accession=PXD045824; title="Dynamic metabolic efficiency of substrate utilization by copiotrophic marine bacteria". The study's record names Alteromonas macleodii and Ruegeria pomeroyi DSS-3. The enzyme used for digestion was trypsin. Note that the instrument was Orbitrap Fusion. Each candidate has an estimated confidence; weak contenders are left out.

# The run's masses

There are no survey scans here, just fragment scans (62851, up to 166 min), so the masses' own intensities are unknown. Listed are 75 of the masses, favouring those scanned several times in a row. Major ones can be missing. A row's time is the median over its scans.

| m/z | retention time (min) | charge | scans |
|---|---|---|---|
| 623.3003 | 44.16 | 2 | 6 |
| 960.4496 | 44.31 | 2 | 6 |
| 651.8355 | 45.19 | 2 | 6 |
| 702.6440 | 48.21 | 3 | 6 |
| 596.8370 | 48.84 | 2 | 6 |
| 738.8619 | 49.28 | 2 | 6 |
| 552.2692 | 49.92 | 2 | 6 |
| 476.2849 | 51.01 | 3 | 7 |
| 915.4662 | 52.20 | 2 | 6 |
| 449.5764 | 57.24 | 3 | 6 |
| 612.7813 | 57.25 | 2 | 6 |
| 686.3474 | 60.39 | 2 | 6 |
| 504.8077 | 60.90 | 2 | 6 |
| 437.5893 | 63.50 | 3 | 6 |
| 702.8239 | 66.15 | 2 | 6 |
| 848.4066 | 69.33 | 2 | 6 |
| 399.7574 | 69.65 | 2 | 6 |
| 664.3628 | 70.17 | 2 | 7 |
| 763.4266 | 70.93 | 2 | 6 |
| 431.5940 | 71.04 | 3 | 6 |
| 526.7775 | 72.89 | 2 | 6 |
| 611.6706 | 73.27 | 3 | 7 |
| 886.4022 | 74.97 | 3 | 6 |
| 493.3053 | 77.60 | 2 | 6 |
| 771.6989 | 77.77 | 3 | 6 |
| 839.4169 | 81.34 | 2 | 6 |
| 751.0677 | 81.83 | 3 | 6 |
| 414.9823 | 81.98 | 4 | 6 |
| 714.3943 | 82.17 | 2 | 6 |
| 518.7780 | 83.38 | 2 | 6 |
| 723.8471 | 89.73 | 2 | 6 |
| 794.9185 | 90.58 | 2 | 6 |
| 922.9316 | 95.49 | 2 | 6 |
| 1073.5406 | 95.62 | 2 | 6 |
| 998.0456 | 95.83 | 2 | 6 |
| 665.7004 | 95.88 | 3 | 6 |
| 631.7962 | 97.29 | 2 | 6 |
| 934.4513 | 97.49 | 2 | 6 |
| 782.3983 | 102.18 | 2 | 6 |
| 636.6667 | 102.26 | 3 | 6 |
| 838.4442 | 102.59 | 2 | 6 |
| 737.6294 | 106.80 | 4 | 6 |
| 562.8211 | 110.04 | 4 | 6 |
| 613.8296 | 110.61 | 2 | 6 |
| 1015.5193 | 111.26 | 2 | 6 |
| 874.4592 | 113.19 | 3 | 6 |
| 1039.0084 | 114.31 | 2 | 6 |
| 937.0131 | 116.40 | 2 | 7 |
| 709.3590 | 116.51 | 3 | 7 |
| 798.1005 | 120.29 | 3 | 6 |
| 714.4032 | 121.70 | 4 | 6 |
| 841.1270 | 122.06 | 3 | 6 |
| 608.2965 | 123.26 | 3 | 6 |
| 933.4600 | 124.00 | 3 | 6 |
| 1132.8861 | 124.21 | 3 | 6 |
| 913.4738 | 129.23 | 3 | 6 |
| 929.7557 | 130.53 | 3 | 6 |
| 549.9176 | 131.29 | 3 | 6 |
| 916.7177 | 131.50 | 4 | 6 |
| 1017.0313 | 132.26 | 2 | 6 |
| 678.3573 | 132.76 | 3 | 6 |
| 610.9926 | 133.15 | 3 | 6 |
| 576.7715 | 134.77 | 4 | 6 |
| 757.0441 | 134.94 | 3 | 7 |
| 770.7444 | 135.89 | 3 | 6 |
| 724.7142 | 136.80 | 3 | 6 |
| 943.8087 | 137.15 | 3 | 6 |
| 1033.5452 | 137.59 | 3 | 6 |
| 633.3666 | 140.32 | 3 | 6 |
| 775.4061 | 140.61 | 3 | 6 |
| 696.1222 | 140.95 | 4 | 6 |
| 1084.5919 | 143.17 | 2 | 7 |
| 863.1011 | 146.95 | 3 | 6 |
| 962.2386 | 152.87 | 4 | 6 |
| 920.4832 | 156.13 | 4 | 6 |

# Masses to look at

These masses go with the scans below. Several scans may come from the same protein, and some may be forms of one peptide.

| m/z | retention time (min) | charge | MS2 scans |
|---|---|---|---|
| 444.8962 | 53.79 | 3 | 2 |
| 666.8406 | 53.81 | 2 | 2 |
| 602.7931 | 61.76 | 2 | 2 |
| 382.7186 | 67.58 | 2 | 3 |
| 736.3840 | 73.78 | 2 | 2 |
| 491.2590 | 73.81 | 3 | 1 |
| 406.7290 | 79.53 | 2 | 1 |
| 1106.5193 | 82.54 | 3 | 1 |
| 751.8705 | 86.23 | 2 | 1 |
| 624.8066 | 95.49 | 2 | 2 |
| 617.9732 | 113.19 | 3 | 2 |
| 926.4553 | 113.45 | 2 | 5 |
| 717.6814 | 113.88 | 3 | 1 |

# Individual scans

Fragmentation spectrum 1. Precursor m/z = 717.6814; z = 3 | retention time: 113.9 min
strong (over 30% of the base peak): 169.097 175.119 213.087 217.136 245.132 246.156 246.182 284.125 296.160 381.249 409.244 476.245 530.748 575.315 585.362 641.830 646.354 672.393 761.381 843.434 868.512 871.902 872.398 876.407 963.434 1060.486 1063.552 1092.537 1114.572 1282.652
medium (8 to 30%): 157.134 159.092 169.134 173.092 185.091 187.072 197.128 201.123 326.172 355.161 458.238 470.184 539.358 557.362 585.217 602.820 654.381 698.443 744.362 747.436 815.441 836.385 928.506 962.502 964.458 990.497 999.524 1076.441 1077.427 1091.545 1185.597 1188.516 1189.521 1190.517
Fragment annotation: no ion series assigned
Peptide candidates: unknown
Some peaks fit a peptide that may have been co-isolated: KTITIDPVPADADDLPDLLK (3+, m/z 717.39): 557.362 b5+, 585.362 y5+, 672.393 b6+, 698.443 y6+, 868.512 b8+, 1185.597 y11+, 1282.652 y12+

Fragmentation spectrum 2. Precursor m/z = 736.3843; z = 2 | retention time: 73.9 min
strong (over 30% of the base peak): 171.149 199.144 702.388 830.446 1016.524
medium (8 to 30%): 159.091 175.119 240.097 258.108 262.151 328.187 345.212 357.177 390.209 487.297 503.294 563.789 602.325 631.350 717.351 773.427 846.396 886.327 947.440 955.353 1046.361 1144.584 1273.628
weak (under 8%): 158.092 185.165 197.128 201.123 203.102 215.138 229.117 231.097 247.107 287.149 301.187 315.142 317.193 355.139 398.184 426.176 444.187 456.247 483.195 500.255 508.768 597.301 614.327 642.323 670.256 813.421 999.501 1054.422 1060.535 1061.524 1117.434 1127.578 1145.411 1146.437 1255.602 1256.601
Fragment annotation: 158.092 y1-NH3+, 159.091 imm(W), 171.149 a2+, 175.119 y1+, 199.144 b2+, 201.123 internal VE-CO, 229.117 internal VE, 240.097 internal EQ-H2O, 258.108 internal EQ, 262.151 y2+, 287.149 internal QW-CO, 315.142 internal QW, 328.187 b3+, 357.177 internal VEQ, 390.209 y3+, 426.176 internal EQW-H2O, 444.187 internal EQW, 456.247 b4+, 500.255 y9-NH3++, 503.294 y4+, 508.768 y9++, 563.789 y10-H2O++, 614.327 y5-NH3+, 631.350 y5+, 642.323 b5+, 702.388 y6+, 773.427 y7+, 813.421 y8-NH3+, 830.446 y8+, 999.501 y9-NH3+, 1016.524 y9+, 1144.584 y10+, 1256.601 y11-NH3+, 1273.628 y11+
Peptide candidates: {"VVEQWGAAQLQSR": "firm, 99%"}

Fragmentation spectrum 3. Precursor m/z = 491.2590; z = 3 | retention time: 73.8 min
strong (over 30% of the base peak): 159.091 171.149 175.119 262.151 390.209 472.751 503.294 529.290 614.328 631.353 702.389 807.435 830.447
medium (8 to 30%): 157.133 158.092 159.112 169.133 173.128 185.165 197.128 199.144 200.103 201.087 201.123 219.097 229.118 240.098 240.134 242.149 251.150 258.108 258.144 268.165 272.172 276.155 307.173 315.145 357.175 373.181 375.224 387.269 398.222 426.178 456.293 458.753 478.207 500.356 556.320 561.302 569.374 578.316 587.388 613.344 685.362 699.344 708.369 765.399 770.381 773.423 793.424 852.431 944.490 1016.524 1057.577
The same neutral mass as scan 2, at another charge and at about the same time. Recurring here: that scan's y2+, y3+, y4+, y5+, y6+, y7+, y8+ and y9+.
Fragment annotation: 158.092 y1-NH3+, 159.091 imm(W), 171.149 a2+, 175.119 y1+, 199.144 b2+, 200.103 internal AQ, 201.123 internal VE-CO, 229.118 internal VE, 240.098 internal EQ-H2O, 242.149 internal QL, 258.108 internal EQ, 262.151 y2+, 307.173 y5-H2O++, 315.145 internal QW, 357.175 internal VEQ, 373.181 y3-NH3+, 390.209 y3+, 503.294 y4+, 613.344 y5-H2O+, 614.328 y5-NH3+, 631.353 y5+, 685.362 y6-NH3+, 699.344 b6+, 702.389 y6+, 770.381 b7+, 773.423 y7+, 830.447 y8+, 1016.524 y9+
Peptide candidates: {"VVEQWGAAQLQSR": "firm, 99%"}

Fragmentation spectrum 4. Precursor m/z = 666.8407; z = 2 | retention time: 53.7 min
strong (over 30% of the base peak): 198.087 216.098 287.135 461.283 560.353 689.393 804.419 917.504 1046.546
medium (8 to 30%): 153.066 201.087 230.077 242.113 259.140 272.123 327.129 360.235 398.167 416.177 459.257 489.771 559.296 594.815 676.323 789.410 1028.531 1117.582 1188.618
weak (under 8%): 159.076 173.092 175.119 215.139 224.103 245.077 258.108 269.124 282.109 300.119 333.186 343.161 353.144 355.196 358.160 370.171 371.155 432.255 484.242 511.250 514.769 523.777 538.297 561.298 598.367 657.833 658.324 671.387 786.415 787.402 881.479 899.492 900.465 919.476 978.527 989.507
Fragment annotation: 159.076 internal SA, 173.092 internal AE-CO, 198.087 b3-H2O+, 201.087 internal AE, 216.098 b3+, 245.077 internal DE, 259.140 a4+, 269.124 b4-H2O+, 272.123 internal AAE, 287.135 b4+, 358.160 internal ELD, 360.235 y3+, 398.167 b5-H2O+, 416.177 b5+, 459.257 y8++, 461.283 y4+, 511.250 b6-H2O+, 514.769 y9-H2O++, 523.777 y9++, 559.296 y10++, 560.353 y5+, 594.815 y11++, 657.833 precursor-H2O++, 658.324 precursor-NH3++, 671.387 y6-H2O+, 689.393 y6+, 786.415 y7-H2O+, 804.419 y7+, 899.492 y8-H2O+, 917.504 y8+, 1028.531 y9-H2O+, 1046.546 y9+, 1117.582 y10+, 1188.618 y11+
Peptide candidates: {"GSAAELDEVTGRK": "firm, 99%"}

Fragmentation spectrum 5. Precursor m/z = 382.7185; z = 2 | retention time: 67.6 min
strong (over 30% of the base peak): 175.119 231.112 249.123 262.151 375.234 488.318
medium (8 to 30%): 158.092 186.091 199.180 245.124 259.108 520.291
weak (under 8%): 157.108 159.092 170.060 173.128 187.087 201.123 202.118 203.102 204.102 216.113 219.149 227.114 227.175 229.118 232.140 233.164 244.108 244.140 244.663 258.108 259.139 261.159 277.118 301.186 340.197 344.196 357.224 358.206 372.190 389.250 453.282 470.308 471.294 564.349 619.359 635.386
Fragment annotation: 157.108 y1-H2O+, 158.092 y1-NH3+, 173.128 internal SI-CO, 175.119 y1+, 187.087 b4-NH3++, 201.123 internal SI, 244.140 y2-H2O+, 245.124 y2-NH3+, 262.151 y2+, 357.224 y3-H2O+, 358.206 y3-NH3+, 372.190 b4-H2O+, 375.234 y3+
Peptide candidates: {"KSSSISR": "fair, 65%", "something unlisted": "speculative, 35%"}

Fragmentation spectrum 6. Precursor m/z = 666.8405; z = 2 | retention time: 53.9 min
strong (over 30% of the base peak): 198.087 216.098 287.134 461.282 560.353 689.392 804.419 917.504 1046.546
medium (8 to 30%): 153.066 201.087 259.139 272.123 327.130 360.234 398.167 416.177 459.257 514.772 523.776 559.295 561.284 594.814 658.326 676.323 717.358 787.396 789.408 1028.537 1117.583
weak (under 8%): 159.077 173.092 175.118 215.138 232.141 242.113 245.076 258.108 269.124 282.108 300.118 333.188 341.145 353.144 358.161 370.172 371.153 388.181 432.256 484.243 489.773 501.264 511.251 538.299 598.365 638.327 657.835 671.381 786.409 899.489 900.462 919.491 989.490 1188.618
Same precursor as scan 4 and at about the same time. Shared peaks include scan 4's y8+, y8++, y9+, y9++, y10+, y10++, y11+ and y11++.
Fragment annotation: 159.077 internal SA, 173.092 internal AE-CO, 198.087 b3-H2O+, 201.087 internal AE, 216.098 b3+, 245.076 internal DE, 259.139 a4+, 269.124 b4-H2O+, 272.123 internal AAE, 287.134 b4+, 358.161 internal ELD, 360.234 y3+, 388.181 a5+, 398.167 b5-H2O+, 416.177 b5+, 459.257 y8++, 461.282 y4+, 511.251 b6-H2O+, 514.772 y9-H2O++, 523.776 y9++, 559.295 y10++, 560.353 y5+, 594.814 y11++, 638.327 y12++, 657.835 precursor-H2O++, 658.326 precursor-NH3++, 671.381 y6-H2O+, 689.392 y6+, 786.409 y7-H2O+, 787.396 y7-NH3+, 804.419 y7+, 899.489 y8-H2O+, 917.504 y8+, 1028.537 y9-H2O+, 1046.546 y9+, 1117.583 y10+, 1188.618 y11+
Peptide candidates: {"GSAAELDEVTGRK": "firm, 99%"}

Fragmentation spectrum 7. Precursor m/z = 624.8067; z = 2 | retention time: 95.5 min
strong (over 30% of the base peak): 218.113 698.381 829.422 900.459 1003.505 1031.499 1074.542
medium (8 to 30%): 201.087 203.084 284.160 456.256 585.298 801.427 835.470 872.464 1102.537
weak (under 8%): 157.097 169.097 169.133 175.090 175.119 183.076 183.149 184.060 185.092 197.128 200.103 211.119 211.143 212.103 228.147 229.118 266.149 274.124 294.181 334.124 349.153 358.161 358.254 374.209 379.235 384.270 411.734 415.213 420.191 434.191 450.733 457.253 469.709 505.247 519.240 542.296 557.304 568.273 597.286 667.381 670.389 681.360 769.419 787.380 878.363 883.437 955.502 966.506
Fragment annotation: 175.090 internal MA-CO, 200.103 y2-H2O+, 201.087 y2-NH3+, 203.084 internal MA, 211.119 b2-NH3+, 218.113 y2+, 228.147 b2+, 229.118 internal ID, 274.124 internal AMA, 334.124 internal MAM, 349.153 y3+, 358.161 internal IDE, 415.213 b7++, 420.191 y4+, 450.733 b8++, 456.256 b4+, 557.304 a5+, 568.273 b5-NH3+, 585.298 b5+, 670.389 a6+, 681.360 b6-NH3+, 698.381 b6+, 801.427 a7+, 829.422 b7+, 872.464 a8+, 883.437 b8-NH3+, 900.459 b8+, 1003.505 a9+, 1031.499 b9+, 1074.542 a10+, 1102.537 b10+
Peptide candidates: {"ARIDELMAMAQ": "firm, 99%"}

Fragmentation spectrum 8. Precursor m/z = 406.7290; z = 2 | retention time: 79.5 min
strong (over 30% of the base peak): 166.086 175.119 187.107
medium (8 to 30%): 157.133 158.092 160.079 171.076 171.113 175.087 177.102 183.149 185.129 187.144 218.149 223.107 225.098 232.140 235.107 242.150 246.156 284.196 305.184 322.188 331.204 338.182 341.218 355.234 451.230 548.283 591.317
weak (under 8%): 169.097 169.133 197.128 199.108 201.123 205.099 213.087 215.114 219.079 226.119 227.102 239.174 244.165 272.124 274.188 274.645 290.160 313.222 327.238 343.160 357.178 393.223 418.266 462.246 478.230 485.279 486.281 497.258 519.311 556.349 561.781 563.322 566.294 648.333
Fragment annotation: no ion series assigned
Peptide candidates: not identified

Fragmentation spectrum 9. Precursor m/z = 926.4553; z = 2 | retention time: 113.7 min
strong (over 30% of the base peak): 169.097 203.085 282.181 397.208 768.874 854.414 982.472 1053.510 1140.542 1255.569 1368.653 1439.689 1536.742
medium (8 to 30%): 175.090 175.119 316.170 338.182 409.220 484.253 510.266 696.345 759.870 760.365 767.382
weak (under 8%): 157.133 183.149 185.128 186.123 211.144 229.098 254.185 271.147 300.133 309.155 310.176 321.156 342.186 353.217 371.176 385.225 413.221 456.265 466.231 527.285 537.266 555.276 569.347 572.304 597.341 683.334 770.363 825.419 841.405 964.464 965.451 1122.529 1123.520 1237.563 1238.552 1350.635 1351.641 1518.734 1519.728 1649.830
Fragment annotation: 157.133 internal AL-CO, 169.097 internal PA, 175.090 a2+, 175.119 y1+, 183.149 internal LP-CO, 185.128 internal AL, 203.085 b2+, 211.144 internal LP, 282.181 internal ALP, 316.170 b3+, 321.156 y2-NH3+, 338.182 y2+, 353.217 internal ALPA, 385.225 a4+, 397.208 internal PALD, 409.220 y3+, 413.221 b4+, 456.265 a5+, 484.253 b5+, 510.266 y4+, 555.276 internal PALDSA, 569.347 a6+, 597.341 b6+, 696.345 y5+, 759.870 y14-H2O++, 760.365 y14-NH3++, 767.382 y6+, 768.874 y14++, 825.419 y15++, 854.414 y7+, 964.464 y8-H2O+, 965.451 y8-NH3+, 982.472 y8+, 1053.510 y9+, 1122.529 y10-H2O+, 1123.520 y10-NH3+, 1140.542 y10+, 1237.563 y11-H2O+, 1238.552 y11-NH3+, 1255.569 y11+, 1350.635 y12-H2O+, 1351.641 y12-H2O+ iso1, 1368.653 y12+, 1439.689 y13+, 1518.734 y14-H2O+, 1519.728 y14-NH3+, 1536.742 y14+, 1649.830 y15+
Peptide candidates: {"MALPALDSAQSAWTAYR": "firm, 99%"}

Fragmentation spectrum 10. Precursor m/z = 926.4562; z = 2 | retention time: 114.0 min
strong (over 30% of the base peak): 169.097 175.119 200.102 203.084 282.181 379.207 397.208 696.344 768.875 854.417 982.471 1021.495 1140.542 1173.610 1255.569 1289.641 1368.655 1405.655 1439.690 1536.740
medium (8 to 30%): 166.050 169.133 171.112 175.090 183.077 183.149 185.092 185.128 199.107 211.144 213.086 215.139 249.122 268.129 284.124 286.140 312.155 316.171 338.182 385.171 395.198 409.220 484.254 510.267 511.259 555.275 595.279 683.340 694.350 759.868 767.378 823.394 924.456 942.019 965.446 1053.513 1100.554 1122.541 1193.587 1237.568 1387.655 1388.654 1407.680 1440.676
The same precursor as scan 9 and at about the same time. The peaks in common include scan 9's y8+, y9+, y10+, y11+, y12+, y13+, y14+ and y14++.
Fragment annotation: 169.097 internal PA, 175.090 a2+, 175.119 y1+, 183.149 internal LP-CO, 185.128 internal AL, 200.102 internal AQ, 203.084 b2+, 211.144 internal LP, 282.181 internal ALP, 316.171 b3+, 338.182 y2+, 397.208 internal PALD, 409.220 y3+, 484.254 b5+, 510.267 y4+, 555.275 internal PALDSA, 696.344 y5+, 759.868 y14-H2O++, 767.378 y6+, 768.875 y14++, 854.417 y7+, 965.446 y8-NH3+, 982.471 y8+, 1053.513 y9+, 1122.541 y10-H2O+, 1140.542 y10+, 1237.568 y11-H2O+, 1255.569 y11+, 1368.655 y12+, 1439.690 y13+, 1536.740 y14+
Peptide candidates: {"MALPALDSAQSAWTAYR": "firm, 99%"}

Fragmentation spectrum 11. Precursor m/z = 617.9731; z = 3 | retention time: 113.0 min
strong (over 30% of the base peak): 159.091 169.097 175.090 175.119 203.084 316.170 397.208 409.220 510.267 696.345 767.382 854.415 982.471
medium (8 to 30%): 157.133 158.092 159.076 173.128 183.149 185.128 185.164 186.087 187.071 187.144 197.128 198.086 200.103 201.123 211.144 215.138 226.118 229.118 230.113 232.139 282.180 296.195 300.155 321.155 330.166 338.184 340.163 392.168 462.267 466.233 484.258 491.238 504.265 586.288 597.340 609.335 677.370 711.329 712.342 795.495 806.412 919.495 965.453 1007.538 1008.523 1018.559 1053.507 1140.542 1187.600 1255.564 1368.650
Same neutral mass as scan 10, in a different charge state. Shared peaks include scan 10's y5+, y6+, y7+, y8+, y9+, y10+, y11+ and y12+.
Fragment annotation: 157.133 internal AL-CO, 158.092 y1-NH3+, 159.076 internal SA, 159.091 imm(W), 169.097 internal PA, 175.090 a2+, 175.119 y1+, 183.149 internal LP-CO, 185.128 internal AL, 200.103 internal AQ, 201.123 internal LD-CO, 203.084 b2+, 211.144 internal LP, 229.118 internal LD, 282.180 internal ALP, 300.155 internal ALD, 316.170 b3+, 321.155 y2-NH3+, 338.184 y2+, 340.163 y5-NH3++, 397.208 internal PALD, 409.220 y3+, 484.258 b5+, 510.267 y4+, 597.340 b6+, 696.345 y5+, 767.382 y6+, 854.415 y7+, 965.453 y8-NH3+, 982.471 y8+, 1053.507 y9+, 1140.542 y10+, 1255.564 y11+, 1368.650 y12+
Peptide candidates: {"MALPALDSAQSAWTAYR": "firm, 99%"}

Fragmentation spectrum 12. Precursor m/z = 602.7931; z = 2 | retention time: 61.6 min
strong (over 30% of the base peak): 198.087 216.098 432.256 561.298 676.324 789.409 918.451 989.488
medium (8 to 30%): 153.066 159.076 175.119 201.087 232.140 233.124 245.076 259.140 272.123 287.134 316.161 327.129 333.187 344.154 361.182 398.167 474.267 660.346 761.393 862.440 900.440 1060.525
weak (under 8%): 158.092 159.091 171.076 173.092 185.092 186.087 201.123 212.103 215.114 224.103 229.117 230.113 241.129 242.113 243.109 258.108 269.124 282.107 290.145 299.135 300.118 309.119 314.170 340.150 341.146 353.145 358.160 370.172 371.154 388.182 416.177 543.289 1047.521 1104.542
Relative to scan 6, the neutral mass is about 128.09 Da lighter. Shared peaks include that scan's b3+, b4+ and b5+. Shifted by that mass: that scan's y3+ to 232.140 (y2+ here), y4+ to 333.187 (y3+ here), y5+ to 432.256 (y4+ here), y6+ to 561.298 (y5+ here), y7+ to 676.324 (y6+ here).
Fragment annotation: 158.092 y1-NH3+, 159.076 internal SA, 173.092 internal AE-CO, 175.119 y1+, 198.087 b3-H2O+, 201.087 internal AE, 201.123 internal VT, 212.103 internal SAA-H2O, 215.114 y2-NH3+, 216.098 b3+, 229.117 internal LD, 230.113 internal SAA, 232.140 y2+, 245.076 internal DE, 259.140 a4+, 269.124 b4-H2O+, 272.123 internal AAE, 287.134 b4+, 314.170 internal AEL, 316.161 y3-NH3+, 333.187 y3+, 340.150 internal ELD-H2O, 358.160 internal ELD, 388.182 a5+, 398.167 b5-H2O+, 416.177 b5+, 432.256 y4+, 543.289 y5-H2O+, 561.298 y5+, 676.324 y6+, 789.409 y7+, 900.440 y8-H2O+, 918.451 y8+, 989.488 y9+, 1060.525 y10+
Peptide candidates: {"GSAAELDEVTGR": "firm, 99%"}

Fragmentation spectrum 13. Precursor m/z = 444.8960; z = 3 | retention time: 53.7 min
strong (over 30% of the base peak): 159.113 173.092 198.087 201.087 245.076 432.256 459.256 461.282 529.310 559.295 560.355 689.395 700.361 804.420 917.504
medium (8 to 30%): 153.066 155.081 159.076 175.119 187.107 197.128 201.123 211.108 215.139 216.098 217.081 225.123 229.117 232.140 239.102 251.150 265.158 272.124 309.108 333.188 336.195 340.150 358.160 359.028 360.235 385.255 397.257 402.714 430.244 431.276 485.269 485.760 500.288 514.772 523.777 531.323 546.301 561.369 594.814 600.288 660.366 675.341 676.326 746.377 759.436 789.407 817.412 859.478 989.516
Same neutral mass as scan 6, at another charge and at about the same time. Shared peaks include that scan's y5+, y6+, y7+, y8+, y8++, y9++, y10++ and y11++.
Fragment annotation: 198.087 b3-H2O+, 216.098 b3+, 272.124 internal AAE, 336.195 y6-H2O++, 340.150 internal ELD-H2O, 358.160 internal ELD, 360.235 y3+, 402.714 y7++, 459.256 y8++, 461.282 y4+, 514.772 y9-H2O++, 523.777 y9++, 559.295 y10++, 560.355 y5+, 594.814 y11++, 689.395 y6+, 804.420 y7+, 917.504 y8+
Peptide candidates: {"GSAAELDEVTGRK": "firm, 99%"}

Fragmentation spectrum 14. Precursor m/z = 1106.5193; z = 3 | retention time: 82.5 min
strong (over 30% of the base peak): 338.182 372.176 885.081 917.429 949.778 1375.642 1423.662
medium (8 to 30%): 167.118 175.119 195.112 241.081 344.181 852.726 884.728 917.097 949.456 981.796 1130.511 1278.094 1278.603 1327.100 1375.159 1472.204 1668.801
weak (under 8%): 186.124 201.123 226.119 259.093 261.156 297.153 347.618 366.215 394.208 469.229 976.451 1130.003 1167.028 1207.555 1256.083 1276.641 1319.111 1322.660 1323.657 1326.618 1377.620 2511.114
Fragment annotation: no ion series assigned
Peptide candidates: no confident match

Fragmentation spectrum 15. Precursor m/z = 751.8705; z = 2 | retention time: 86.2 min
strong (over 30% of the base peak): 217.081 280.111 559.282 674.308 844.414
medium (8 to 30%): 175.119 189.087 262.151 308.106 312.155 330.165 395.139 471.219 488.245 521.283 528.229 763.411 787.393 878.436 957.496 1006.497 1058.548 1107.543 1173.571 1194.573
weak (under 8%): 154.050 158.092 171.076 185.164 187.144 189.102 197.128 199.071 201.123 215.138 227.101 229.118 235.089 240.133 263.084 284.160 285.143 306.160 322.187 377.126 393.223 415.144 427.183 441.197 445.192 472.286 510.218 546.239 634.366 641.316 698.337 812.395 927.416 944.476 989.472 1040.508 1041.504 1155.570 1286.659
Fragment annotation: 158.092 y1-NH3+, 175.119 y1+, 187.144 internal TL-CO, 189.087 a2+, 197.128 internal TL-H2O, 199.071 b2-H2O+, 201.123 internal LD-CO, 215.138 internal TL, 217.081 b2+, 227.101 internal PE, 229.118 internal LD, 262.151 y2+, 312.155 b3-H2O+, 330.165 b3+, 427.183 b4-H2O+, 445.192 b4+, 471.219 y4-NH3+, 488.245 y4+, 528.229 b5-H2O+, 546.239 b5+, 559.282 y5+, 641.316 b6-H2O+, 674.308 y6+, 698.337 b7-H2O+, 787.393 y7+, 844.414 y8+, 957.496 y9+, 1058.548 y10+, 1155.570 y11-H2O+, 1173.571 y11+, 1286.659 y12+
Peptide candidates: {"SELDTLGLDAPESR": "firm, 99%"}
Looks chimeric with: C(cam)FSTQDEIQAFR (2+, m/z 751.34): 308.106 b2+, 322.187 y2+, 393.223 y3+, 395.139 b3+, 521.283 y4+, 634.366 y5+, 763.411 y6+, 878.436 y7+, 1006.497 y8+, 1107.543 y9+, 1194.573 y10+

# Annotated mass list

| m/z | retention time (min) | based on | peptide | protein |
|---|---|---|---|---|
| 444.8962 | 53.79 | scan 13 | GSAAELDEVTGRK | Lysozyme inhibitor LprI-like N-terminal domain-containing protein (Q5LN65) |
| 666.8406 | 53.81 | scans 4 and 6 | GSAAELDEVTGRK | Lysozyme inhibitor LprI-like N-terminal domain-containing protein (Q5LN65) |
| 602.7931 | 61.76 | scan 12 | GSAAELDEVTGR | Lysozyme inhibitor LprI-like N-terminal domain-containing protein (Q5LN65) |
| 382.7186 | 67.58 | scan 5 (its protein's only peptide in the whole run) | KSSSISR (uncertain) | histidine kinase (A0AB36G1Y9), if the peptide is right (rests on one peptide) |
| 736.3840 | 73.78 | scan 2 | VVEQWGAAQLQSR | Uncharacterized protein (Q5LTA0) |
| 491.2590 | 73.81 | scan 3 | VVEQWGAAQLQSR | Uncharacterized protein (Q5LTA0) |
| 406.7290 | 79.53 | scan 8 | unassigned | - |
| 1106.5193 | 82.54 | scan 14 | unassigned | - |
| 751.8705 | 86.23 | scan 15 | SELDTLGLDAPESR | Uncharacterized protein (Q5LTA0) |
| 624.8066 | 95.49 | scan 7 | ARIDELMAMAQ | Lysozyme inhibitor LprI-like N-terminal domain-containing protein (Q5LN65) |
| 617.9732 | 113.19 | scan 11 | MALPALDSAQSAWTAYR | Lysozyme inhibitor LprI-like N-terminal domain-containing protein (Q5LN65) |
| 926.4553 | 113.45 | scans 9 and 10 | MALPALDSAQSAWTAYR | Lysozyme inhibitor LprI-like N-terminal domain-containing protein (Q5LN65) |
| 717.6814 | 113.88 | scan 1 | unassigned | - |

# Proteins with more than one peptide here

- Scans 2, 3 and 15: 2 peptides of Uncharacterized protein (SPO1514, Q5LTA0). These scans cover residues 270-282 and 374-387 of its 393 residues.
- Scans 4, 6, 7, 9, 10, 11, 12 and 13: 4 peptides of Lysozyme inhibitor LprI-like N-terminal domain-containing protein (SPO3347, Q5LN65). These scans cover residues 58-87 and 118-128 of its 128 residues.